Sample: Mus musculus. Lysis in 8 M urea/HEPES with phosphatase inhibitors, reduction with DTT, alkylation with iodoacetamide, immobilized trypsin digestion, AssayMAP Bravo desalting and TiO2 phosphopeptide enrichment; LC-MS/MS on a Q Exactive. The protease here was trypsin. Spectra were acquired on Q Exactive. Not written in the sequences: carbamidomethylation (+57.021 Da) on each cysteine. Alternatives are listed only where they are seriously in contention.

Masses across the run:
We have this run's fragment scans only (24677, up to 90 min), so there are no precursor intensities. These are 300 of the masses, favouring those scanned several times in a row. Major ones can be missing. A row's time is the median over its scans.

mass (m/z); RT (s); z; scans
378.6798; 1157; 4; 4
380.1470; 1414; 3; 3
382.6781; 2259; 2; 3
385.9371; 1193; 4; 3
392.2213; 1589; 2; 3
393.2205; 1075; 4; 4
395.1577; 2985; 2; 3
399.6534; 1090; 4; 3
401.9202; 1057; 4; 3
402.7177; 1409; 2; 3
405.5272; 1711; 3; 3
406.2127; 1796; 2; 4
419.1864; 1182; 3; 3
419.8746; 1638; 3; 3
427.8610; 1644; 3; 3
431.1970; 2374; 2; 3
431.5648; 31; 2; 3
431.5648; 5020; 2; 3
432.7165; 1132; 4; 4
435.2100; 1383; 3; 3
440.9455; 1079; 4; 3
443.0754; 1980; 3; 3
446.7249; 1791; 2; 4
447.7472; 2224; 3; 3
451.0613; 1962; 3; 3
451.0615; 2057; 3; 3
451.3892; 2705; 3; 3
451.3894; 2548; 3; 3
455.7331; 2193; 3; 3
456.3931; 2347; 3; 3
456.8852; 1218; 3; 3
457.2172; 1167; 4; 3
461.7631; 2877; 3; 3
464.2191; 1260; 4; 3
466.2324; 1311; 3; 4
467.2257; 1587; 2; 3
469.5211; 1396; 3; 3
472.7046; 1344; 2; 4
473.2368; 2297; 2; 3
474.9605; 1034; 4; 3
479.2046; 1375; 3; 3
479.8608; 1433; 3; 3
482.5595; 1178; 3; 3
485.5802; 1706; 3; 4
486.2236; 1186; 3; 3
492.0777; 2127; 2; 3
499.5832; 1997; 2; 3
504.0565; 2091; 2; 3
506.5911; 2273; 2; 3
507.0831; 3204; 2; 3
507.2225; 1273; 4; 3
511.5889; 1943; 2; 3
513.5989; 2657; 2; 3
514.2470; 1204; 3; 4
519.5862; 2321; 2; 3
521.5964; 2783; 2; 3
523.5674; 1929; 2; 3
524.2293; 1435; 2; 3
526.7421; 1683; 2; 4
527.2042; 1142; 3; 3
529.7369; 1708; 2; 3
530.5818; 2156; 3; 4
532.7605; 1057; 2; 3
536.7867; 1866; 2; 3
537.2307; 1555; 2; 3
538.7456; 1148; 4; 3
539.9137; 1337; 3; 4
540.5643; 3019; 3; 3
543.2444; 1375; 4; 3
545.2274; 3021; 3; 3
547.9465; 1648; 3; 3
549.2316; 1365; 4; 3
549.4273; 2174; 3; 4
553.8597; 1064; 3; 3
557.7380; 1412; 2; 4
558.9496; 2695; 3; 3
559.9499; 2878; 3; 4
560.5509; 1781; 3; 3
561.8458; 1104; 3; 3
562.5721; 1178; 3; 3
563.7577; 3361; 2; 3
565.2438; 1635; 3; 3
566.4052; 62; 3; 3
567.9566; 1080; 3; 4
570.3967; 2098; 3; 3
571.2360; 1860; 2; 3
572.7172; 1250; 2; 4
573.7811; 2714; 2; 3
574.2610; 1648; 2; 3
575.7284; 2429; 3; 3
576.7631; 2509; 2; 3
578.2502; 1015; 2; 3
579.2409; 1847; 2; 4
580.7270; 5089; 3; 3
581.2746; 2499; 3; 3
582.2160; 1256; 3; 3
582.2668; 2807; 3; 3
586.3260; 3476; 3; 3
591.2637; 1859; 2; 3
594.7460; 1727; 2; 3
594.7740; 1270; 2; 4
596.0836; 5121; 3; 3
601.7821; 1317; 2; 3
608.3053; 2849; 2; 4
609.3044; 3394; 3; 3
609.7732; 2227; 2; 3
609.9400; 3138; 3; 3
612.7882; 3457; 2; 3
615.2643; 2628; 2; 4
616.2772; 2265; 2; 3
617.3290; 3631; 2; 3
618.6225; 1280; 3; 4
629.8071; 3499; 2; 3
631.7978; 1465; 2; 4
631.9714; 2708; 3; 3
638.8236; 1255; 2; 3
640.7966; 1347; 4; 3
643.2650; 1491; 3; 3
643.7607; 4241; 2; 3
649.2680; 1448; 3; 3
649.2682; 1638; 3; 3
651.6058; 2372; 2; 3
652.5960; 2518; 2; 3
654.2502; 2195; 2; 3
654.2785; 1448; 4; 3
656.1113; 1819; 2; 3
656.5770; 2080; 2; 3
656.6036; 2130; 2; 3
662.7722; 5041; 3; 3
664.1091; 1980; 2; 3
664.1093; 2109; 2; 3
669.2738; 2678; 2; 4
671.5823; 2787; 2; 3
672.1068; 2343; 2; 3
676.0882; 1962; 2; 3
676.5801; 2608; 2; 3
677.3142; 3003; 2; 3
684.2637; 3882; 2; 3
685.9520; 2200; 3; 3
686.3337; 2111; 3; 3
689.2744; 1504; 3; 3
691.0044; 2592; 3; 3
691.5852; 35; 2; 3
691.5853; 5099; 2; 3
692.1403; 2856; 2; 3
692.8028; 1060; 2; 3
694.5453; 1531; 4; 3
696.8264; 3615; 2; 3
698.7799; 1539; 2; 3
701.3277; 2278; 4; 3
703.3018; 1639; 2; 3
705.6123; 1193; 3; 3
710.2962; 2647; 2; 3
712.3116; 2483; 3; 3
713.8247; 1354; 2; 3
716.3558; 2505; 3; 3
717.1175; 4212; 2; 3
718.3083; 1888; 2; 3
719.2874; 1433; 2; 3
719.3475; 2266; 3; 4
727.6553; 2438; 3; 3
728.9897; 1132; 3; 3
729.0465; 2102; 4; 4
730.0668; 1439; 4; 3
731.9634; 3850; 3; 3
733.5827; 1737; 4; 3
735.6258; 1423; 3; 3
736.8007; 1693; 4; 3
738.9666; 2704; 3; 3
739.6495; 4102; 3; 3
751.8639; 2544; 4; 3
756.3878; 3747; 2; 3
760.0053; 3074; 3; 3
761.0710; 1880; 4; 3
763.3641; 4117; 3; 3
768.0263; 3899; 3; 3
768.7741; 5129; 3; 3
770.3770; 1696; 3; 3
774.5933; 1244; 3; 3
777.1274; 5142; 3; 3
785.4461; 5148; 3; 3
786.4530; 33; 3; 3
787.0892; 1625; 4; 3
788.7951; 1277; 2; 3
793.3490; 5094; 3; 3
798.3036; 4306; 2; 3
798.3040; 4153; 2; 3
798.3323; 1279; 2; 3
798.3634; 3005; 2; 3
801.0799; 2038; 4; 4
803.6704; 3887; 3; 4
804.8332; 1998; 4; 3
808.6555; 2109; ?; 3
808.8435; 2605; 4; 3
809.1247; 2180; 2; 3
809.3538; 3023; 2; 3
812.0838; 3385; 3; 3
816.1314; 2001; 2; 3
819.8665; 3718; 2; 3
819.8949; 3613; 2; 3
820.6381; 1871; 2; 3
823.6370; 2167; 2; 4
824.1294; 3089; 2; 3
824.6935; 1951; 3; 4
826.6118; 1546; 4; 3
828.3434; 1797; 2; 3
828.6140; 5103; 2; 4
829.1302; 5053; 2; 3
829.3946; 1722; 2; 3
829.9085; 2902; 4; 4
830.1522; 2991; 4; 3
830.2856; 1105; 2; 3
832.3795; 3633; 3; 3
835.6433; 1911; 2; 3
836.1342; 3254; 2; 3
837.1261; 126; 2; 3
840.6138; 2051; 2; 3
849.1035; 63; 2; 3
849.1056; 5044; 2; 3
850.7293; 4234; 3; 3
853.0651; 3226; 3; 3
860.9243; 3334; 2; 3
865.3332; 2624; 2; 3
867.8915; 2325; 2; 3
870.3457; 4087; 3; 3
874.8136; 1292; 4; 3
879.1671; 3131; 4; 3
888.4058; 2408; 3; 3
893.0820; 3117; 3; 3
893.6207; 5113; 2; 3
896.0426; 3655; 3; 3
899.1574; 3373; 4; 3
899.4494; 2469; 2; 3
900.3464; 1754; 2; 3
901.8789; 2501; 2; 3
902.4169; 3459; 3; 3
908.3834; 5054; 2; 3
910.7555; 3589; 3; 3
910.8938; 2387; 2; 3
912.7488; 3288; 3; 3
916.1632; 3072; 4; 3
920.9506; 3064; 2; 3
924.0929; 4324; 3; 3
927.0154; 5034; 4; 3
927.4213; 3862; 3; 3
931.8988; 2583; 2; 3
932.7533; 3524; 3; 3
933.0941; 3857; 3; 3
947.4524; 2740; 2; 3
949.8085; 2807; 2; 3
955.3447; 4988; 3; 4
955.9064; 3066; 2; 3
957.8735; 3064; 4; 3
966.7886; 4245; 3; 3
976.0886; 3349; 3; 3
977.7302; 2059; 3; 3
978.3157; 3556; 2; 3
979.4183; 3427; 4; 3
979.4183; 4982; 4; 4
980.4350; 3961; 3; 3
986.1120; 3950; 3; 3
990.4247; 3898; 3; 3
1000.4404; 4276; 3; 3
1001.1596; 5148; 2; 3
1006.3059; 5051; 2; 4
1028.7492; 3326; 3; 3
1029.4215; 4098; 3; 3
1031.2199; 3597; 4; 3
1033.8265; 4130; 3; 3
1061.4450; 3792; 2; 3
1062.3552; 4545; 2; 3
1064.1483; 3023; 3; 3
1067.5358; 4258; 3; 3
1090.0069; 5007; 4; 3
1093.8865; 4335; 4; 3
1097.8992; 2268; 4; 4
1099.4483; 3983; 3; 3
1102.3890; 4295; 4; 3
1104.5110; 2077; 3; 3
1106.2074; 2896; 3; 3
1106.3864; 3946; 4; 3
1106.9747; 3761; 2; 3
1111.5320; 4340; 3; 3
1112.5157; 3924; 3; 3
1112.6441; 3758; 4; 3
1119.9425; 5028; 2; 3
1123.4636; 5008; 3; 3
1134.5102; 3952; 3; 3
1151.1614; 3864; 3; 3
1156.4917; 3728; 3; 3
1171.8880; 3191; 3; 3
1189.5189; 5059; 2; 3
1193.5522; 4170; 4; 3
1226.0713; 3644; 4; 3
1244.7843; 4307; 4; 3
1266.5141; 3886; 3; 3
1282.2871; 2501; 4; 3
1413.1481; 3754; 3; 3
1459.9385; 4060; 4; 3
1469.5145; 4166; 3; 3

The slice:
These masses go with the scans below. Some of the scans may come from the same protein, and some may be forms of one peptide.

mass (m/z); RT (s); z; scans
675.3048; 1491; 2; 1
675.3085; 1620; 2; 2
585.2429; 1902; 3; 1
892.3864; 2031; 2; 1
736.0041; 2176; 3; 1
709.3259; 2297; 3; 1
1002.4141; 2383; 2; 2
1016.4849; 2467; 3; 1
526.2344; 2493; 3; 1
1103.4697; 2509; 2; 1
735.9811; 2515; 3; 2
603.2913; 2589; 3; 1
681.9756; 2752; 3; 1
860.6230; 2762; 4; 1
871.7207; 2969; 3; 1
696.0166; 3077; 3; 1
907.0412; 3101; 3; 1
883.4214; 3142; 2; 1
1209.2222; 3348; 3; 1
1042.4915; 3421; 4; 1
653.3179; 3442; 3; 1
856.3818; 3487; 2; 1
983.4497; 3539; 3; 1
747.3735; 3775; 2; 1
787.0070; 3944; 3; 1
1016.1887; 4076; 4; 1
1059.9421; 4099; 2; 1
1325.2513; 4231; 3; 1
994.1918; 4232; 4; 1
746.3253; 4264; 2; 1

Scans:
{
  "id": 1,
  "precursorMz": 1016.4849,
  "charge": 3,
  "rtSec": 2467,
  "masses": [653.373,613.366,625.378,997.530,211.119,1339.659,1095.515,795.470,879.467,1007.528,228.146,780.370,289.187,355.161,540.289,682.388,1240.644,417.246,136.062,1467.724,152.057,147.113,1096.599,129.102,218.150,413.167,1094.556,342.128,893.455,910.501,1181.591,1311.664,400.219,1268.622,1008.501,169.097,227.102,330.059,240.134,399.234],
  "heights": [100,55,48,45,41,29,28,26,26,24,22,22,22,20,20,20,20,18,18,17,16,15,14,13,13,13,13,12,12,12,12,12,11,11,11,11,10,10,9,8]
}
Peptide call: ARPSQLPEQSSSAQQNGSVSDIS[Phospho]PVQAAK
P(correct): 0.99
Protein: Isoform 1 of Kinesin-like protein KIF2A (Kif2a, P28740-1) (or a close relative)
Peak labels:
y1	147.11
y2	218.15
y3	289.19
y4	417.25
y6	613.37
y7	780.37
y8	893.46
y10	1095.52
b2	228.15
b5	540.29
b6	653.37
b8	879.47
b9	1007.53
b10	1094.56
b11	1181.59
b12	1268.62
b13	1339.66
b14	1467.72
y1-H2O	129.10
y4-H2O	399.23
y4-NH3	400.22
y7-H3PO4	682.39
y8-H3PO4	795.47
y9-H3PO4	910.50
y10-H3PO4	997.53
y11-H3PO4	1096.60
y13-H3PO4	1240.64
b2-NH3	211.12
a6	625.38
a13	1311.66
int(PE)	227.10
int(PEQ)	355.16

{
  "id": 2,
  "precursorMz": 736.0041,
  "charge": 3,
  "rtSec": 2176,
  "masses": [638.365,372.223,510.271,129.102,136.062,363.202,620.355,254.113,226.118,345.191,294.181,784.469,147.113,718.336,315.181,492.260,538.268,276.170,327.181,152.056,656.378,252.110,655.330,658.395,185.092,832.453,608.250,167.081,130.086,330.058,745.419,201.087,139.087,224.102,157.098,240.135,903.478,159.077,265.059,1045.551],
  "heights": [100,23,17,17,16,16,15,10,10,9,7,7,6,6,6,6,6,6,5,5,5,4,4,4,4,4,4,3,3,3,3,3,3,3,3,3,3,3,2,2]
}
Peptide call: S[Phospho]PSESAEETHTLEEKVPQK
P(correct): 0.40
Next best: SPS[Phospho]ESAEETHTLEEKVPQK, 0.10
Protein: Ran-binding protein 3 (Ranbp3, Q9CT10), if the peptide is right
Peak labels for the leading candidate:
y1	147.11
y3	372.22
b2	265.06
y1-H2O	129.10
y1-NH3	130.09
b2-H3PO4	167.08
b3-H3PO4	254.11

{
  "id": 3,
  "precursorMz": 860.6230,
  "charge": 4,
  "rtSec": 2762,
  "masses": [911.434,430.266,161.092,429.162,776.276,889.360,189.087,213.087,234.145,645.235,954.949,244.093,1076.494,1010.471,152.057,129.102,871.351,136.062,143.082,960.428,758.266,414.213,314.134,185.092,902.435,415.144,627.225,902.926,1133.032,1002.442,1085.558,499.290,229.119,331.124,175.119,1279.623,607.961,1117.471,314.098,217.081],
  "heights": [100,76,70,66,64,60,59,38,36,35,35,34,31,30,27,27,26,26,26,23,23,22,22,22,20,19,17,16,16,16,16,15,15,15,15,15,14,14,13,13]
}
Peptide call: TSPDTDSEMLIDQSPSDDKGHTEENLS[Phospho]PVSK
P(correct): 0.90
Protein: Soluble lamin-associated protein of 75 kDa (Fam169a, Q5XG69)
Peak labels:
y2	234.15
y4	430.27
y17^2	960.43
b2	189.09
y1-H2O	129.10
y5-H3PO4	499.29
y10-H3PO4	1085.56
y12-H3PO4	1279.62
y17-H3PO4^2	911.43
y18-H3PO4^2	954.95
y20-H3PO4^2	1076.49
y21-H3PO4^2	1133.03
a2	161.09
int(SP)	185.09
int(PD)	213.09
int(DT)	217.08
int(ID)	229.12
int(DQ)	244.09
int(PDT)	314.13
int(DQS)	331.12
int(PSDD)	415.14
int(PDTD)	429.16
int(PDTDSE)	645.24

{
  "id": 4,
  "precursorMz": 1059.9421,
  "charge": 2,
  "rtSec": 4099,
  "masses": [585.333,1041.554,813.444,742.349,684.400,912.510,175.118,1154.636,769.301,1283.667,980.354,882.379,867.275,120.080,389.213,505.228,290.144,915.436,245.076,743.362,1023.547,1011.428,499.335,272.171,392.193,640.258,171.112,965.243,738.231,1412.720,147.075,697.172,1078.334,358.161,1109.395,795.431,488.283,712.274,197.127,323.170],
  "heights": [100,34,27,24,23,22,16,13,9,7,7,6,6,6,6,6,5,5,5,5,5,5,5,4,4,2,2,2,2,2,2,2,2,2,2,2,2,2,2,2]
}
Peptide call: AVDS[Phospho]S[Phospho]SEEIEVEVPVVDR
P(correct): 0.40
Next best: AVDS[Phospho]SS[Phospho]EEIEVEVPVVDR, 0.30; AVDSS[Phospho]S[Phospho]EEIEVEVPVVDR, 0.25
Protein: Soluble lamin-associated protein of 75 kDa (Fam169a, Q5XG69)
Peak labels for the leading candidate:
y1	175.12
y2	290.14
y3	389.21
y4	488.28
y5	585.33
y6	684.40
y7	813.44
y8	912.51
y9	1041.55
y10	1154.64
y11	1283.67
y12	1412.72
b2	171.11
b8	965.24
b9	1078.33
y7-H2O	795.43
y9-H2O	1023.55
b7-H3PO4	738.23
b8-H3PO4	867.28
b9-H3PO4	980.35
b10-H3PO4	1109.40
int(VP)	197.13
int(EVE)	358.16

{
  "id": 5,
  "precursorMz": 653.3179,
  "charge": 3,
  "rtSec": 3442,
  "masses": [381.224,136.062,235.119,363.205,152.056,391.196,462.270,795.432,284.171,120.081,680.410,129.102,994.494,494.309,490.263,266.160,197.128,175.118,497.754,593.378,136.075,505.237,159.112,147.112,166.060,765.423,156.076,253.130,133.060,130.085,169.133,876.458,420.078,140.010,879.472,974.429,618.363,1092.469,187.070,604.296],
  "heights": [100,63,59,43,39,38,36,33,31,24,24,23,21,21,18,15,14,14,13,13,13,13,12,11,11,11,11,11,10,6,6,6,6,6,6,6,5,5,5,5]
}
Peptide call: [Gln->pyro-Glu]-QIS[Phospho]PVKFNDADSVLPHK
P(correct): 0.99
Protein: Tyrosyl-DNA phosphodiesterase 1 (Tdp1, Q8BJ37)
Peak labels:
y1	147.11
y2	284.17
y3	381.22
y4	494.31
y5	593.38
y6	680.41
y7	795.43
b9	1092.47
y1-H2O	129.10
y1-NH3	130.09
y2-H2O	266.16
b4-H3PO4	391.20
b5-H3PO4	490.26
b6-H3PO4	618.36
b7-H3PO4	765.42
b8-H3PO4	879.47
b9-H3PO4	994.49
b9-H3PO4^2	497.75
a2	197.13
int(DA)	187.07
int(PH)	235.12
int(KFND)	505.24
imm F	120.08

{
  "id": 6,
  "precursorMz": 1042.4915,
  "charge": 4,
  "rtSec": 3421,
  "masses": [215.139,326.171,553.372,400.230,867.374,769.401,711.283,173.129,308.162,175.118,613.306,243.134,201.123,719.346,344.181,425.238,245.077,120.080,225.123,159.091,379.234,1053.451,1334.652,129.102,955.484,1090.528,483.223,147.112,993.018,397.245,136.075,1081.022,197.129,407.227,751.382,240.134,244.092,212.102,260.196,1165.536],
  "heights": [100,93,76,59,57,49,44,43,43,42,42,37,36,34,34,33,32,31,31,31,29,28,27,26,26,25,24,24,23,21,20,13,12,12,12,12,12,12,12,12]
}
Peptide call: ELTVNPAAAGDVHPIMHHPPSQIDDLETQWGVGSS[Phospho]PQR
P(correct): 0.50
Next best: ELTVNPAAAGDVHPIMHHPPSQIDDLETQWGVGS[Phospho]SPQR, 0.10
Protein: Isoform 1 of Kinesin-like protein KIF2A (Kif2a, P28740-1) (or a close relative), if the peptide is right
Peak labels for the leading candidate:
y1	175.12
y3	400.23
y6	711.28
y8	867.37
y9	1053.45
b2	243.13
b3	344.18
y6-H3PO4	613.31
y8-H3PO4	769.40
b2-H2O	225.12
b3-H2O	326.17
b4-H2O	425.24
a2	215.14
int(TV-CO)	173.13
int(TV)	201.12
int(NP)	212.10
int(PAA)	240.13
int(AGD)	244.09
int(PAAAGD)	483.22
imm W	159.09

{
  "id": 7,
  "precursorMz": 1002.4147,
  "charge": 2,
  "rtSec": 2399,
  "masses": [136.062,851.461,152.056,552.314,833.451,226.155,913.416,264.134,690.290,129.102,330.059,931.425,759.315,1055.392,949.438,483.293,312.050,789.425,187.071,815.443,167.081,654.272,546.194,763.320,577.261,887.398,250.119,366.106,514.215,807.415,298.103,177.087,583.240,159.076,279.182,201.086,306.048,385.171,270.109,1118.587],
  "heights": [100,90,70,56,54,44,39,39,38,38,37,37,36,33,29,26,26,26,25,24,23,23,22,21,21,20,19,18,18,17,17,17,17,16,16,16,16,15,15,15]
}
Peptide call: KPASVS[Phospho]PTTPTS[Phospho]PTEGEAS
P(correct): 0.85
Protein: Cytoplasmic dynein 1 light intermediate chain 1 (Dync1li1, Q8R1Q8)
Peak labels:
y2	177.09
y7	690.29
y10	1055.39
b2	226.16
b5	483.29
b9	949.44
y2-H2O	159.08
y8-H3PO4	759.32
b3-H2O	279.18
b6-H3PO4	552.31
b9-H3PO4	851.46
b9-H2O	931.43
int(S[Phospho]PT)	366.11
int(PTEG)	385.17
int(PTEGE)	514.22

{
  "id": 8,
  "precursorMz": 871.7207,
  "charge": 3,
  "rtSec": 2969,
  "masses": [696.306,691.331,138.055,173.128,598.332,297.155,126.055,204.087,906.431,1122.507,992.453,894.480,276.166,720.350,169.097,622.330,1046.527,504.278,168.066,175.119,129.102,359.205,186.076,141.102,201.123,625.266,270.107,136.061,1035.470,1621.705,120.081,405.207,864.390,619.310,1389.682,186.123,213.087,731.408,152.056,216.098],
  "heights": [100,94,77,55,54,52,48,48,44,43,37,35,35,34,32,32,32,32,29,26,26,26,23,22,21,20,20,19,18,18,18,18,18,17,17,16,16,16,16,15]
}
Peptide call: RSS[Phospho]TLAPAQPDGTESEWTDVETR
P(correct): 0.45
Next best: RS[Phospho]STLAPAQPDGTESEWTDVETR, 0.40; RSST[Phospho]LAPAQPDGTESEWTDVETR, 0.15
Protein: Kinesin-like protein KIF23 (Kif23, E9Q5G3)
Peak labels for the leading candidate:
y1	175.12
y2	276.17
y3	405.21
y4	504.28
y5	619.31
y6	720.35
y7	906.43
y8	1035.47
y9	1122.51
y14	1621.71
b5	625.27
b6	696.31
b8	864.39
b9	992.45
b6-H3PO4	598.33
b9-H3PO4	894.48
int(AP-CO)	141.10
int(AP)	169.10
int(PD)	213.09
int(PDG)	270.11
int(PAQ)	297.16

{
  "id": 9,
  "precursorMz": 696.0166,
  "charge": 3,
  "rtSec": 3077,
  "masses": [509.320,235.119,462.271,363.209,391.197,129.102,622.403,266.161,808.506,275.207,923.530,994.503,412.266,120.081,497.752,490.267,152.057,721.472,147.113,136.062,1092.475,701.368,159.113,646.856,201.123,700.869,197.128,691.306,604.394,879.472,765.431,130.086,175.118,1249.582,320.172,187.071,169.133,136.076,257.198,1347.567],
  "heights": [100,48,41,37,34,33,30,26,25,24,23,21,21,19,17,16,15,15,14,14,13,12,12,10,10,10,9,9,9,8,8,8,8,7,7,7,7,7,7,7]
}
Relative to scan 5, the neutral mass is about 128.10 Da heavier. Recurring here: that scan's b9 and y1. Shifted by that mass: scan 5's y2 to 412.27 (y3 here), y3 to 509.32 (y4 here), y4 to 622.40 (y5 here), y5 to 721.47 (y6 here), y6 to 808.51 (y7 here).
Peptide call: [Gln->pyro-Glu]-QIS[Phospho]PVKFNDADSVLPHKK
P(correct): 0.99
Protein: Tyrosyl-DNA phosphodiesterase 1 (Tdp1, Q8BJ37)
Peak labels:
y1	147.11
y2	275.21
y3	412.27
y4	509.32
y5	622.40
y6	721.47
y7	808.51
y8	923.53
y8^2	462.27
b9	1092.48
y1-H2O	129.10
y1-NH3	130.09
y2-H2O	257.20
b4-H3PO4	391.20
b5-H3PO4	490.27
b7-H3PO4	765.43
b8-H3PO4	879.47
b9-H3PO4	994.50
b9-H3PO4^2	497.75
b12-H2O	1347.57
a2	197.13
int(DA)	187.07
int(PH)	235.12
int(HK)	266.16
imm F	120.08

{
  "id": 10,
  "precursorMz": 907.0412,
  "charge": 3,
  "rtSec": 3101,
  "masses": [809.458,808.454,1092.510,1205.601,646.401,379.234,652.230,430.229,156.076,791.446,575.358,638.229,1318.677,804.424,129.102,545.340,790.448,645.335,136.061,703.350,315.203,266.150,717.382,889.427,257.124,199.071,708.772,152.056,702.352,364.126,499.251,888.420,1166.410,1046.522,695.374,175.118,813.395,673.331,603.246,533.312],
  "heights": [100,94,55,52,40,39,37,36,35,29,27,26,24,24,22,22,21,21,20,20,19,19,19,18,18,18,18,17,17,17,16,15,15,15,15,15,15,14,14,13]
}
Peptide call: S[Phospho]RS[Phospho]VEDDEEGHLICQSGDVLSAR
P(correct): 0.90
Protein: Dual specificity protein kinase CLK1 (Clk1, P22518)
Peak labels:
y1	175.12
y5	545.34
y7	717.38
y8	804.42
y10	1092.51
y11	1205.60
y12	1318.68
b10-H3PO4	1166.41
b11-H3PO4^2	652.23
b12-H3PO4^2	708.77

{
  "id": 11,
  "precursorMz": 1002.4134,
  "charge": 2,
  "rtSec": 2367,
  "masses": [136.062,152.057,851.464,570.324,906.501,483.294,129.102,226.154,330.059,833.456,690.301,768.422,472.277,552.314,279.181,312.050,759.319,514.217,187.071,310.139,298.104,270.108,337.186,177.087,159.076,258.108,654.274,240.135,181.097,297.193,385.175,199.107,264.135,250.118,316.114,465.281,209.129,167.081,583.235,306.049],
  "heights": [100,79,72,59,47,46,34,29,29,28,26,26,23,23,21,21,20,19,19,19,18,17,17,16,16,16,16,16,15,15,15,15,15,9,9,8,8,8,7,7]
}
Same precursor as scan 7. A modification may sit on another residue here, which would move the fragments between the two sites. Shared peaks include that scan's b2, b5, y2 and y7.
Peptide call: KPASVSPTT[Phospho]PTS[Phospho]PTEGEAS
P(correct): 0.85
Next best: KPASVSPTT[Phospho]PT[Phospho]SPTEGEAS, 0.05
Protein: Cytoplasmic dynein 1 light intermediate chain 1 (Dync1li1, Q8R1Q8)
Peak labels for the leading candidate:
y2	177.09
y7	690.30
b2	226.15
b3	297.19
b5	483.29
b6	570.32
b8	768.42
y2-H2O	159.08
y8-H3PO4	759.32
b2-NH3	209.13
b3-H2O	279.18
b5-H2O	465.28
b6-H2O	552.31
b9-H3PO4	851.46
int(GEA)	258.11
int(EGE-H2O)	298.10
int(EGE)	316.11
int(PTEGE)	514.22

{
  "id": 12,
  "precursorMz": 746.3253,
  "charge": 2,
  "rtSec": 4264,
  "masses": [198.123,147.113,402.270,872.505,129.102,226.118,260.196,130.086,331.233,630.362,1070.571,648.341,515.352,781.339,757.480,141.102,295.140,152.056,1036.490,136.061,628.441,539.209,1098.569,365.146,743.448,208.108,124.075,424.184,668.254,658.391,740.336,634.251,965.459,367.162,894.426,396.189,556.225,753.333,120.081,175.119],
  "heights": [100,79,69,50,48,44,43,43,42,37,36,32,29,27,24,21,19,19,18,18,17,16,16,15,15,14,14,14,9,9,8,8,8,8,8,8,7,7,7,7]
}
Peptide call: GS[Phospho]VS[Phospho]EDELIAAIK
P(correct): 0.99
Protein: Reticulon-1 (Rtn1, Q8K0T0)
Peak labels:
y1	147.11
y2	260.20
y3	331.23
y4	402.27
y5	515.35
y6	628.44
y7	757.48
y8	872.51
y1-H2O	129.10
y1-NH3	130.09
y10-H3PO4	1070.57
b3-H3PO4	226.12

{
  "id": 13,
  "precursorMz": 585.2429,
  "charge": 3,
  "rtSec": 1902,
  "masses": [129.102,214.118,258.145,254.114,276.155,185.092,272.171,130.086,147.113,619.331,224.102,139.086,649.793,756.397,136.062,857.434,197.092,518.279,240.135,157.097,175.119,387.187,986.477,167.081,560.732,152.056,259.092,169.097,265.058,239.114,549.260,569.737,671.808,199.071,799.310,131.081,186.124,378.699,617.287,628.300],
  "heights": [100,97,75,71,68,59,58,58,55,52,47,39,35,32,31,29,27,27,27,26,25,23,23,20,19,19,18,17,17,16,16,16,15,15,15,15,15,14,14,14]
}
Peptide call: S[Phospho]PSESAEETHTLEEK
P(correct): 0.75
Next best: SPSES[Phospho]AEETHTLEEK, 0.15
Protein: Ran-binding protein 3 (Ranbp3, Q9CT10)
Peak labels for the leading candidate:
y1	147.11
y2	276.16
y4	518.28
y5	619.33
y6^2	378.70
y7	857.43
y8	986.48
b2	265.06
y1-H2O	129.10
y1-NH3	130.09
y2-H2O	258.15
y3-H2O	387.19
y9-H2O^2	549.26
b2-H3PO4	167.08
b3-H3PO4	254.11
b8-H3PO4	799.31
b11-H3PO4^2	569.74
int(PS-CO)	157.10
int(PS)	185.09
int(TH)	239.11
int(EE)	259.09

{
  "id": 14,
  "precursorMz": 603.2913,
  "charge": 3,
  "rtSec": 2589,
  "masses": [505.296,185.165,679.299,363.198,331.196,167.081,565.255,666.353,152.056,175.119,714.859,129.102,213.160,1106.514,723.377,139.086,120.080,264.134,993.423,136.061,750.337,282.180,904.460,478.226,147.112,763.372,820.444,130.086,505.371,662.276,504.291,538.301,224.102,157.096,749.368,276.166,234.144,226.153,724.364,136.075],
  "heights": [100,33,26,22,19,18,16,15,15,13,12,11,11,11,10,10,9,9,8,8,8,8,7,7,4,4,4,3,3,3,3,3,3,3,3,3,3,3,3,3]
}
Peptide call: VLS[Phospho]PPKLNEANSDTSR
P(correct): 0.99
Protein: Ran-binding protein 3 (Ranbp3, Q9CT10)
Peak labels:
y1	175.12
y3	363.20
y4	478.23
y5	565.26
y6	679.30
y7	750.34
y9	993.42
y10	1106.51
y13^2	714.86
b2	213.16
y6-NH3	662.28
y14-H3PO4^2	749.37
b3-H3PO4	282.18
a2	185.17

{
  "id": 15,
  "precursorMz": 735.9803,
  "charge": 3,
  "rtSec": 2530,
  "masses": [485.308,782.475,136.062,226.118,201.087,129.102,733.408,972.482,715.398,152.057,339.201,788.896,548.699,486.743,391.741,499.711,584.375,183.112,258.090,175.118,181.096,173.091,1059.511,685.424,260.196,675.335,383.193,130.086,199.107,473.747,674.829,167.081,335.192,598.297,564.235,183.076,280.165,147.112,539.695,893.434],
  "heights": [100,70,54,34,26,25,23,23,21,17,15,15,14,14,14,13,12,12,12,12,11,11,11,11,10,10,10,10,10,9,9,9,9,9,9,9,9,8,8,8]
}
Peptide call: KRDS[Phospho]ESES[Phospho]DETPTVPQLK
P(correct): 0.35
Next best: KRDS[Phospho]ES[Phospho]ESDETPTVPQLK, 0.25; KRDSES[Phospho]ES[Phospho]DETPTVPQLK, 0.20
Protein: H/ACA ribonucleoprotein complex subunit DKC1 (Dkc1, Q9ESX5)
Peak labels for the leading candidate:
y1	147.11
y2	260.20
y4	485.31
y5	584.38
y6	685.42
y7	782.48
y7^2	391.74
y1-H2O	129.10
y1-NH3	130.09
b5-H3PO4	598.30
b9-H3PO4^2	548.70
int(PQL)	339.20

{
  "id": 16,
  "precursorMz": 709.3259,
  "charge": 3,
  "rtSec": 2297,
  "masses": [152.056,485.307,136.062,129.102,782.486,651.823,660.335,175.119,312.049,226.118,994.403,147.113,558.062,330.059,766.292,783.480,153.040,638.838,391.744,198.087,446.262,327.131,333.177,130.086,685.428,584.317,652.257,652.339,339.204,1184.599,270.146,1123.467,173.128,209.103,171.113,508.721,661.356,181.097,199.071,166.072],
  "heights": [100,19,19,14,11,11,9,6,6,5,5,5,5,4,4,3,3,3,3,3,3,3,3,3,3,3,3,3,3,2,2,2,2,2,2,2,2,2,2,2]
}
Peptide call: KRDSESES[Phospho]DETPTVPQLK
P(correct): 0.35
Next best: KRDSES[Phospho]ESDETPTVPQLK, 0.25; KRDS[Phospho]ESESDETPTVPQLK, 0.25; KRDSESESDET[Phospho]PTVPQLK, 0.05
Protein: H/ACA ribonucleoprotein complex subunit DKC1 (Dkc1, Q9ESX5)
Peak labels for the leading candidate:
y1	147.11
y4	485.31
y6	685.43
y7	782.49
y7^2	391.74
y1-H2O	129.10
y1-NH3	130.09
b9-H3PO4^2	508.72

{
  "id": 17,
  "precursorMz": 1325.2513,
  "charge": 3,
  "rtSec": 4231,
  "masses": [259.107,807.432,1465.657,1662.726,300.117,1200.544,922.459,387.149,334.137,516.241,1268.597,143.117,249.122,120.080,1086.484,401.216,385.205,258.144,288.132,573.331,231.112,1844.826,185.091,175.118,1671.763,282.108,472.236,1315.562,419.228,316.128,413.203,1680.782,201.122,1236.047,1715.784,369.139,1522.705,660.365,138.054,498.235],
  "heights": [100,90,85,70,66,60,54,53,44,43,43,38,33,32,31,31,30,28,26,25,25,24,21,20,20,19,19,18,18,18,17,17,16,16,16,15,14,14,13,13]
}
Peptide call: EFGISPSDIPFSQGGGSRPDLS[Phospho]PSYDYDDFSPSITR
P(correct): 0.85
Next best: EFGISPSDIPFSQGGGS[Phospho]RPDLSPSYDYDDFSPSITR, 0.05
Protein: Isoform 1 of Kinesin-like protein KIF2A (Kif2a, P28740-1)
Peak labels for the leading candidate:
y1	175.12
y5	573.33
y6	660.37
y7	807.43
y8	922.46
y10	1200.54
y11	1315.56
y14	1662.73
b3	334.14
y16-H3PO4	1844.83
y23-H3PO4^2	1236.05
y27-H3PO4^2	1465.66
y31-H3PO4^2	1671.76
b2-H2O	259.11
b3-H2O	316.13
b5-H2O	516.24
a2	249.12
int(SP)	185.09
int(IS)	201.12
int(GIS)	258.14
int(PSD-H2O)	282.11
int(PSD)	300.12
int(ISPS)	385.21
int(SPSD)	387.15
int(PSDI)	413.20
imm F	120.08

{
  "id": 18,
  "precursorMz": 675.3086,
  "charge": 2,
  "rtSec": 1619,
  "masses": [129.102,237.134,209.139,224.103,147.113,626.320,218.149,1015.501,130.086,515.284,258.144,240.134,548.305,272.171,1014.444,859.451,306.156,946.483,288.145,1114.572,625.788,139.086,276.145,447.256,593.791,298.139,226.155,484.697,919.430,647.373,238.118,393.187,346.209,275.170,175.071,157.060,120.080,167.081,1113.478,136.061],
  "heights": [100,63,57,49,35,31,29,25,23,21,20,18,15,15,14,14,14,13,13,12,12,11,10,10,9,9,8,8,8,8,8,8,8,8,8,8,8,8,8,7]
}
Peptide call: HVS[Phospho]SPDVTTAQK
P(correct): 0.85
Next best: HVSS[Phospho]PDVTTAQK, 0.10
Protein: Tyrosyl-DNA phosphodiesterase 1 (Tdp1, Q8BJ37)
Peak labels for the leading candidate:
y1	147.11
y2	275.17
y3	346.21
y4	447.26
y5	548.31
y6	647.37
y8	859.45
y9	946.48
y10	1113.48
b2	237.13
y1-H2O	129.10
y1-NH3	130.09
y2-NH3	258.14
y10-H3PO4	1015.50
y11-H3PO4	1114.57
b3-H3PO4	306.16
b4-H3PO4	393.19
a2	209.14
p-H3PO4^2	626.32

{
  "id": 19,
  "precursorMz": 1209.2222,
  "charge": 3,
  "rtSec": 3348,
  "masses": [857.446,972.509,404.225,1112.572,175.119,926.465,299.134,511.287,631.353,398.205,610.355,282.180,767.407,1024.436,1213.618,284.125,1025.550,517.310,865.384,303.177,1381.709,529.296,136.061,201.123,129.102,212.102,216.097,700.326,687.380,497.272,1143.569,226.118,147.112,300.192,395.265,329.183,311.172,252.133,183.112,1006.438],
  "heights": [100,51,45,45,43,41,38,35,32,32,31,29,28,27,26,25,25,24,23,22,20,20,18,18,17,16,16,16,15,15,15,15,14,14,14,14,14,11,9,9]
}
Peptide call: VLSQTVPSSGTNGVSMPADCTGPATSVS[Phospho]PENLTQR
P(correct): 0.90
Protein: Ran-binding protein 3 (Ranbp3, Q9CT10)
Peak labels:
y1	175.12
y2	303.18
y3	404.23
y4	517.31
y5	631.35
y7	857.45
y8	1024.44
b3	300.19
b5	529.30
y8-H3PO4	926.47
y8-H2O	1006.44
y10-H3PO4	1112.57
y11-H3PO4	1213.62
y13-H3PO4	1381.71
b3-H2O	282.18
b5-H2O	511.29
b6-H2O	610.36
int(LS-H2O)	183.11
int(LS)	201.12
int(SQ)	216.10
int(GPA)	226.12
int(PAD)	284.13
int(LSQ-H2O)	311.17
int(LSQ)	329.18

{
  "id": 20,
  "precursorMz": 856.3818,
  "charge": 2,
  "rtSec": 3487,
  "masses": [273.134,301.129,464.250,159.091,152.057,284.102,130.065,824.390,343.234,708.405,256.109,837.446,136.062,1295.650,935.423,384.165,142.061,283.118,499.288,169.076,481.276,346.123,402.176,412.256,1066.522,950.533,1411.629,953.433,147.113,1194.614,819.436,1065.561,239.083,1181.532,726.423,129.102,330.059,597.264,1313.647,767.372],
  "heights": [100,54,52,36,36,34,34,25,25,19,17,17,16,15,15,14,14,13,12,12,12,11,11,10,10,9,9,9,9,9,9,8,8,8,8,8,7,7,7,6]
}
Peptide call: NWTEDIEGGISS[Phospho]PVK
P(correct): 0.90
Next best: NWTEDIEGGIS[Phospho]SPVK, 0.05
Protein: Nuclear factor 1 C-type (Nfic, P70255)
Peak labels for the leading candidate:
y1	147.11
y3	343.23
y5	597.26
y7	767.37
y8	824.39
y9	953.43
y10	1066.52
y13	1411.63
b2	301.13
b3	402.18
y1-H2O	129.10
y4-H3PO4	412.26
y5-H3PO4	499.29
y9-H2O	935.42
y13-H3PO4	1313.65
b2-H2O	283.12
b2-NH3	284.10
b3-H2O	384.17
a2	273.13
int(TED)	346.12
imm W	159.09

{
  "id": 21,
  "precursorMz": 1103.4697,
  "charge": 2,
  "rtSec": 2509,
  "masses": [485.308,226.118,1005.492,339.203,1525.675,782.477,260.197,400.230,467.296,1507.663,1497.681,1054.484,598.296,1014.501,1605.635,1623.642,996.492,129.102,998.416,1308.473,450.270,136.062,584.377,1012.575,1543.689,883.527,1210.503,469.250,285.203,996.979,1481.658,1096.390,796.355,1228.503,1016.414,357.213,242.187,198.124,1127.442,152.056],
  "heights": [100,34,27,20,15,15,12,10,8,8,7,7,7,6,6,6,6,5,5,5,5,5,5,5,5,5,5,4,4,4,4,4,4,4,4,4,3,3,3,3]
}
Peptide call: KRDS[Phospho]ESES[Phospho]DETPTVPQLK
P(correct): 0.45
Next best: KRDS[Phospho]ES[Phospho]ESDETPTVPQLK, 0.45; KRDSES[Phospho]ES[Phospho]DETPTVPQLK, 0.05
Protein: H/ACA ribonucleoprotein complex subunit DKC1 (Dkc1, Q9ESX5)
Peak labels for the leading candidate:
y2	260.20
y4	485.31
y5	584.38
y7	782.48
y8	883.53
y9	1012.58
b2	285.20
b3	400.23
y1-H2O	129.10
y2-H2O	242.19
y4-H2O	467.30
b4-H3PO4	469.25
b5-H3PO4	598.30
b9-H3PO4	1096.39
b14-H3PO4	1623.64
p-H3PO4^2	1054.48
int(PQ-CO)	198.12
int(PQ)	226.12
int(PQL)	339.20

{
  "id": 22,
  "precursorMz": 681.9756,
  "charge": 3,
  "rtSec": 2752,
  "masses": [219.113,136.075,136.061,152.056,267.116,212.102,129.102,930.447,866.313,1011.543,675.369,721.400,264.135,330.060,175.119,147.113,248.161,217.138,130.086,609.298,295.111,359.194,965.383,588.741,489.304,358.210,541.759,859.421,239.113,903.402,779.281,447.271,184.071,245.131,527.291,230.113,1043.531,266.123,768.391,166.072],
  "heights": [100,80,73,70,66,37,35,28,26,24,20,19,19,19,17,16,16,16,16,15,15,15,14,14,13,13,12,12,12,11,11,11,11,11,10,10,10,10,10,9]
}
Peptide call: YMLTHQELAS[Phospho]DGEIQTK
P(correct): 0.99
Protein: Kinesin-like protein KIF23 (Kif23, E9Q5G3)
Peak labels:
y1	147.11
y2	248.16
y4	489.30
y6	675.37
b2	295.11
b7	903.40
y1-H2O	129.10
y1-NH3	130.09
y3-H2O	358.21
y3-NH3	359.19
y8-H3PO4	859.42
y9-H3PO4	930.45
y10-H3PO4	1043.53
a2	267.12
imm Y	136.08

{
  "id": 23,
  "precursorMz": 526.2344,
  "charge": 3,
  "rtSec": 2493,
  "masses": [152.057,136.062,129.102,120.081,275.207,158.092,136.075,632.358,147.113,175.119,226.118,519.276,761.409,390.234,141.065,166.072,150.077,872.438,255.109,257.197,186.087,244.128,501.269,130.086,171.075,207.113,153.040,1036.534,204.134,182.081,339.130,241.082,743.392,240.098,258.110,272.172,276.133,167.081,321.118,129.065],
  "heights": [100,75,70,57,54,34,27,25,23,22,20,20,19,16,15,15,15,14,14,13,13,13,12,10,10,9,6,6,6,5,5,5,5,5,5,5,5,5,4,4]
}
Peptide call: NAS[Phospho]TSFQELEDKK
P(correct): 0.80
Next best: NASTS[Phospho]FQELEDKK, 0.15; NAST[Phospho]SFQELEDKK, 0.05
Protein: DnaJ homolog subfamily C member 2 (Dnajc2, P54103)
Peak labels for the leading candidate:
y1	147.11
y2	275.21
y3	390.23
y4	519.28
y5	632.36
y6	761.41
y8	1036.53
b2	186.09
y1-H2O	129.10
y1-NH3	130.09
y2-H2O	257.20
y4-H2O	501.27
y6-H2O	743.39
y7-NH3	872.44
b3-H3PO4	255.11
a2	158.09
int(QE-H2O)	240.10
int(DK)	244.13
int(QE)	258.11
int(FQ)	276.13
imm F	120.08

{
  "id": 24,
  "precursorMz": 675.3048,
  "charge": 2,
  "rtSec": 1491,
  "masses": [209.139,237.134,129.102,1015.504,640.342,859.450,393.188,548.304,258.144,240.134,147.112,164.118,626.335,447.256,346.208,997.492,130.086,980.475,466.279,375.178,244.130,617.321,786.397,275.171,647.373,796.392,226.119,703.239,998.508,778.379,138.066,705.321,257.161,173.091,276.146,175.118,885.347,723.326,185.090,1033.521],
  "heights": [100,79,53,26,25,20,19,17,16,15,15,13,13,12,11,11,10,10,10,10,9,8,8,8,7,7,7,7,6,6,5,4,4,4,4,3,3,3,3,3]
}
Same precursor as scan 18, but 2 min earlier. A modification may sit on another residue here, which would move the fragments between the two sites. Shared peaks include that scan's b2, y1, y2, y3, y4, y5, y6 and y8.
Peptide call: HVSS[Phospho]PDVTTAQK
P(correct): 0.70
Next best: HVS[Phospho]SPDVTTAQK, 0.20
Protein: Tyrosyl-DNA phosphodiesterase 1 (Tdp1, Q8BJ37)
Peak labels for the leading candidate:
y1	147.11
y2	275.17
y3	346.21
y4	447.26
y5	548.30
y6	647.37
y8	859.45
b2	237.13
b6	703.24
y1-H2O	129.10
y1-NH3	130.09
y2-H2O	257.16
y2-NH3	258.14
y10-H3PO4	1015.50
b4-H3PO4	393.19
b8-H2O	885.35
a2	209.14
int(TA)	173.09

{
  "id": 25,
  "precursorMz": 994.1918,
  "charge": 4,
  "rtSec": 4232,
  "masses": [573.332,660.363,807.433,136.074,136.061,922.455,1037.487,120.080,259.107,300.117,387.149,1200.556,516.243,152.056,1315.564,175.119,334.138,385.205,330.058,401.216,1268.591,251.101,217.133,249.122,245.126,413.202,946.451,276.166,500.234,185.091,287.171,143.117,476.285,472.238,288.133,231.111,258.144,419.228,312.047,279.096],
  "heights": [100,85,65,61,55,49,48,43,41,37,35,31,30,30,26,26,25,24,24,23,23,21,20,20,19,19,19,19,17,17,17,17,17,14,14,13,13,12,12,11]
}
Peptide call: EFGISPSDIPFSQGGGSRPDLS[Phospho]PSYDYDDFSPSITR
P(correct): 0.45
Next best: EFGISPSDIPFS[Phospho]QGGGSRPDLSPSYDYDDFSPSITR, 0.15; EFGISPSDIPFSQGGGS[Phospho]RPDLSPSYDYDDFSPSITR, 0.10; EFGIS[Phospho]PSDIPFSQGGGSRPDLSPSYDYDDFSPSITR, 0.10
Protein: Isoform 1 of Kinesin-like protein KIF2A (Kif2a, P28740-1), if the peptide is right
Peak labels for the leading candidate:
y1	175.12
y2	276.17
y4	476.29
y5	573.33
y5^2	287.17
y6	660.36
y7	807.43
y8	922.46
y9	1037.49
y10	1200.56
y11	1315.56
b3	334.14
b9	946.45
b2-H2O	259.11
b5-H2O	516.24
a2	249.12
int(SP)	185.09
int(PF-CO)	217.13
int(PF)	245.13
int(SY)	251.10
int(GIS)	258.14
int(YD)	279.10
int(PSD)	300.12
int(ISPS)	385.21
int(SPSD)	387.15
int(PSDI)	413.20
imm F	120.08
imm Y	136.07

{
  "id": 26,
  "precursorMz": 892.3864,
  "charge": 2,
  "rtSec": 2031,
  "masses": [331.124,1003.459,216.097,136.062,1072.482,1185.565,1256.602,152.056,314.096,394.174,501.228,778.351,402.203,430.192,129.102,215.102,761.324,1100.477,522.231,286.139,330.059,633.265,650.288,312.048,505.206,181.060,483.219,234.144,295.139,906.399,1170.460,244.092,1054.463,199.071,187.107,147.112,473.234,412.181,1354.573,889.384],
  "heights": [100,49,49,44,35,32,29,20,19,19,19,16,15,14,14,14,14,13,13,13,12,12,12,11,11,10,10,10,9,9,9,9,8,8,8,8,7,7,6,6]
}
Peptide call: SQDVAIS[Phospho]PQQQQCSK
P(correct): 0.99
Protein: Enhancer of mRNA-decapping protein 3 (Edc3, Q8K2D3)
Peak labels:
y1	147.11
y2	234.14
y3	394.17
y4	522.23
y5	650.29
y6	778.35
y7	906.40
y8	1003.46
y9	1170.46
y11	1354.57
b2	216.10
b3	331.12
b4	430.19
b5	501.23
y1-H2O	129.10
y4-NH3	505.21
y5-NH3	633.27
y6-NH3	761.32
y7-NH3	889.38
y9-H3PO4	1072.48
y10-H3PO4	1185.57
y11-H3PO4	1256.60
b2-NH3	199.07
b3-NH3	314.10
b4-H2O	412.18
b5-H2O	483.22
a5	473.23
int(DV-CO)	187.11
int(DV)	215.10
int(QD)	244.09
int(DVA)	286.14

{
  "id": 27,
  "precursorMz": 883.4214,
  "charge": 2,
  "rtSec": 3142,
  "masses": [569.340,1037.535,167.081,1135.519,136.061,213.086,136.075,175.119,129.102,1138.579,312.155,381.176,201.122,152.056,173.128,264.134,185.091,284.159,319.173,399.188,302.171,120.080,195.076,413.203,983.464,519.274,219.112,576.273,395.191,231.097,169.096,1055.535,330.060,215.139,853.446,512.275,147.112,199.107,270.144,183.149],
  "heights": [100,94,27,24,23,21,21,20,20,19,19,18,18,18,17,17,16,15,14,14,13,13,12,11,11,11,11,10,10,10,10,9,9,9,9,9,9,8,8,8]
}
Peptide call: ETVSLTPSGSAS[Phospho]PPSLR
P(correct): 0.65
Next best: ETVSLTPSGS[Phospho]ASPPSLR, 0.20
Protein: IQ domain-containing protein E (Iqce, Q6PCQ0)
Peak labels for the leading candidate:
y1	175.12
y5	569.34
y11	1135.52
b2	231.10
y9-H3PO4	853.45
y11-H3PO4	1037.54
y11-H3PO4^2	519.27
y12-H3PO4	1138.58
b2-H2O	213.09
b3-H2O	312.16
b4-H2O	399.19
b5-H2O	512.28
a3	302.17
int(PS-H2O)	167.08
int(TV-CO)	173.13
int(PS)	185.09
int(TP)	199.11
int(TV)	201.12
int(LT)	215.14

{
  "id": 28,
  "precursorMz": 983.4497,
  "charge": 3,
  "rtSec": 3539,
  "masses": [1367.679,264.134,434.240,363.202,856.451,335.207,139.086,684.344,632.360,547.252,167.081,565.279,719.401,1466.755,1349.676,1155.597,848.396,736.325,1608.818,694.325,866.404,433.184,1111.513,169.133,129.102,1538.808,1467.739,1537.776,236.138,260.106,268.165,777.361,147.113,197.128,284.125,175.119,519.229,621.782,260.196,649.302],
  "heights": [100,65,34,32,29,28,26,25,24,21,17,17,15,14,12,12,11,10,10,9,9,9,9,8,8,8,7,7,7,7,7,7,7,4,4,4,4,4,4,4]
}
Peptide call: S[Phospho]PPVAMETASTGMAAVPDALDHSPSSTLK
P(correct): 0.99
Protein: Reticulon-1 (Rtn1, Q8K0T0)
Peak labels:
y1	147.11
y2	260.20
y6	632.36
y7	719.40
y8	856.45
y11	1155.60
y13	1367.68
y13^2	684.34
y14	1466.76
y15	1537.78
y16	1608.82
y1-H2O	129.10
y13-H2O	1349.68
b2-H3PO4	167.08
b3-H3PO4	264.13
b4-H3PO4	363.20
b5-H3PO4	434.24
b6-H3PO4	565.28
b7-H3PO4	694.33
b9-H3PO4	866.40
b12-H3PO4	1111.51
int(PV-CO)	169.13
int(PV)	197.13
int(GMA)	260.11
int(PVA)	268.17
int(PDA)	284.13

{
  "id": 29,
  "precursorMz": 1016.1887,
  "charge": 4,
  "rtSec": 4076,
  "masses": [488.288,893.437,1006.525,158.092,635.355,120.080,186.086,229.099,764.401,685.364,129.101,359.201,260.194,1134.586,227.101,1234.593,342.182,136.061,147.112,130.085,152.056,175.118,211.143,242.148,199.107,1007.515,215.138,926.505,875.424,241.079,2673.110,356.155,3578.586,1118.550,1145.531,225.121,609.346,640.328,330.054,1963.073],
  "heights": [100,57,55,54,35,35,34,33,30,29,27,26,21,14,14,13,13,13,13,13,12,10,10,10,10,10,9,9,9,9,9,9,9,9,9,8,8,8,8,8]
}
Peptide call: NAS[Phospho]TSFQELEDKKELS[Phospho]EESEDEELQLEEFPMLK
P(correct): 0.15
Next best: NAS[Phospho]TSFQELEDKKELSEES[Phospho]EDEELQLEEFPMLK, 0.15; NAS[Phospho]TS[Phospho]FQELEDKKELSEESEDEELQLEEFPMLK, 0.10; NASTS[Phospho]FQELEDKKELS[Phospho]EESEDEELQLEEFPMLK, 0.10
Protein: DnaJ homolog subfamily C member 2 (Dnajc2, P54103), if the peptide is right
Peak labels for the leading candidate:
y1	147.11
y2	260.19
y4	488.29
y5	635.36
y6	764.40
y7	893.44
y8	1006.53
y9	1134.59
y14^2	875.42
b2	186.09
y1-H2O	129.10
y1-NH3	130.09
b4-H3PO4	356.16
a2	158.09
int(PM)	229.10
int(LQ)	242.15
int(PML)	342.18
imm F	120.08

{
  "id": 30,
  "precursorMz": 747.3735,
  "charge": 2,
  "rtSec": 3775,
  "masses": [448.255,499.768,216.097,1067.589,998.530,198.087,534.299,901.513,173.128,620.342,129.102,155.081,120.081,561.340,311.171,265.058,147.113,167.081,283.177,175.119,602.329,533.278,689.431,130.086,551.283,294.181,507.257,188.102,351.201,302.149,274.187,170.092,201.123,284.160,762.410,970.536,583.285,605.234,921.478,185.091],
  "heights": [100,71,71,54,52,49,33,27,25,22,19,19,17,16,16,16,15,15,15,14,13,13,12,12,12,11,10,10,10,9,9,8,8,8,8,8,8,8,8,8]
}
Peptide call: none found

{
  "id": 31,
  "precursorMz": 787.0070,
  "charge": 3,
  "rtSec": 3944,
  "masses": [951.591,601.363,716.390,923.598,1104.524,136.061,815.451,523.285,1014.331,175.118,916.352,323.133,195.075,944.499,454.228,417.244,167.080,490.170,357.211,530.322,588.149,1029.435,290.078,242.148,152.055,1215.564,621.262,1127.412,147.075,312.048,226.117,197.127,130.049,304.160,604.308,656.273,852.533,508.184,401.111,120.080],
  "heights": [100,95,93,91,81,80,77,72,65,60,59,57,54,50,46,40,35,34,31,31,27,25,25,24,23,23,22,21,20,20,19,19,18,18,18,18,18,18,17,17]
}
Peptide call: SNDRNS[Phospho]MEIQCEVDALLER
P(correct): 0.55
Next best: S[Phospho]NDRNSMEIQCEVDALLER, 0.45
Protein: Kinesin-like protein KIF23 (Kif23, E9Q5G3)
Peak labels for the leading candidate:
y1	175.12
y2	304.16
y3	417.24
y4	530.32
y5	601.36
y6	716.39
y7	815.45
y8	944.50
y9	1104.52
b8	1014.33
b9	1127.41
y10-NH3	1215.56
b6-H3PO4	656.27
b8-H3PO4	916.35
b9-H3PO4	1029.44
int(IQ)	242.15
int(CE)	290.08

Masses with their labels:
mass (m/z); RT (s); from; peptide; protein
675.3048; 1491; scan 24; HVSS[Phospho]PDVTTAQK (site uncertain); Tdp1
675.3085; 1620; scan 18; HVS[Phospho]SPDVTTAQK (site uncertain); Tdp1
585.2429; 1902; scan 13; S[Phospho]PSESAEETHTLEEK (site uncertain); Ranbp3
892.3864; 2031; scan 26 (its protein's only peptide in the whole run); SQDVAIS[Phospho]PQQQQCSK; Edc3 (rests on one peptide)
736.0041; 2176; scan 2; S[Phospho]PSESAEETHTLEEKVPQK (only a guess); Ranbp3, if the peptide is right
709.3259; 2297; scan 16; KRDSESES[Phospho]DETPTVPQLK (site uncertain); Dkc1
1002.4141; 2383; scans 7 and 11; KPASVSPTT[Phospho]PTS[Phospho]PTEGEAS (site uncertain); Dync1li1
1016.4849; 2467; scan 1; ARPSQLPEQSSSAQQNGSVSDIS[Phospho]PVQAAK; Kif2a (or a close relative)
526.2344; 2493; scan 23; NAS[Phospho]TSFQELEDKK (site uncertain); Dnajc2
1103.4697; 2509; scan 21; KRDS[Phospho]ESES[Phospho]DETPTVPQLK (site uncertain); Dkc1
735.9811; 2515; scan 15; KRDS[Phospho]ESES[Phospho]DETPTVPQLK (site uncertain); Dkc1
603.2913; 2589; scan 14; VLS[Phospho]PPKLNEANSDTSR; Ranbp3
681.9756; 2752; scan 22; YMLTHQELAS[Phospho]DGEIQTK; Kif23
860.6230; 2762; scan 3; TSPDTDSEMLIDQSPSDDKGHTEENLS[Phospho]PVSK; Fam169a
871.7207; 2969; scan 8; RSS[Phospho]TLAPAQPDGTESEWTDVETR (site uncertain); Kif23
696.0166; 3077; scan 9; [Gln->pyro-Glu]-QIS[Phospho]PVKFNDADSVLPHKK; Tdp1
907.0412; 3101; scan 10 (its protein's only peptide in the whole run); S[Phospho]RS[Phospho]VEDDEEGHLICQSGDVLSAR; Clk1 (rests on one peptide)
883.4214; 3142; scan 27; ETVSLTPSGSAS[Phospho]PPSLR (site uncertain); Iqce
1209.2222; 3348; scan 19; VLSQTVPSSGTNGVSMPADCTGPATSVS[Phospho]PENLTQR; Ranbp3
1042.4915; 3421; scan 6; ELTVNPAAAGDVHPIMHHPPSQIDDLETQWGVGSS[Phospho]PQR (only a guess); Kif2a (or a close relative), if the peptide is right
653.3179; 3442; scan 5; [Gln->pyro-Glu]-QIS[Phospho]PVKFNDADSVLPHK; Tdp1
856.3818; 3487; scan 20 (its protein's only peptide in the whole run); NWTEDIEGGISS[Phospho]PVK (site uncertain); Nfic (rests on one peptide)
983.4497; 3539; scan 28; S[Phospho]PPVAMETASTGMAAVPDALDHSPSSTLK; Rtn1
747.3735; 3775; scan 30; unassigned; -
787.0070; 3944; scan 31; SNDRNS[Phospho]MEIQCEVDALLER (site uncertain); Kif23
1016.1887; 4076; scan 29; NAS[Phospho]TSFQELEDKKELS[Phospho]EESEDEELQLEEFPMLK (only a guess); Dnajc2, if the peptide is right
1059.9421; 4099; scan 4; AVDS[Phospho]S[Phospho]SEEIEVEVPVVDR (site uncertain); Fam169a
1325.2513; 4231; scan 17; EFGISPSDIPFSQGGGSRPDLS[Phospho]PSYDYDDFSPSITR (site uncertain); Kif2a
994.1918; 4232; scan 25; EFGISPSDIPFSQGGGSRPDLS[Phospho]PSYDYDDFSPSITR (only a guess); Kif2a, if the peptide is right
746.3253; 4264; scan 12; GS[Phospho]VS[Phospho]EDELIAAIK; Rtn1

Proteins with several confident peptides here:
- Scans 1 and 17: 2 peptides of Isoform 1 of Kinesin-like protein KIF2A (Kif2a, P28740-1). These scans cover residues 90-118 and 524-559 of its 716 residues. 1 of the peptides could also come from a close relative. Scans 6 and 25 may belong here too.
- Scans 3 and 4: 2 peptides of Soluble lamin-associated protein of 75 kDa (Fam169a, Q5XG69). These scans cover residues 486-516 and 627-644 of its 665 residues.
- Scans 5, 9, 18 and 24: 3 peptides of Tyrosyl-DNA phosphodiesterase 1 (Tdp1, Q8BJ37). These scans cover residues 59-76 and 116-127 of its 609 residues.
- Scans 8, 22 and 31: 3 peptides of Kinesin-like protein KIF23 (Kif23, E9Q5G3). These scans cover residues 155-173, 851-867 and 903-925 of its 953 residues.
- Scans 12 and 28: 2 peptides of Reticulon-1 (Rtn1, Q8K0T0). These scans cover residues 70-98 and 349-361 of its 780 residues.
- Scans 13, 14 and 19: 3 peptides of Ran-binding protein 3 (Ranbp3, Q9CT10). These scans cover residues 111-160 and 255-270 of its 491 residues. Scan 2 may belong here too.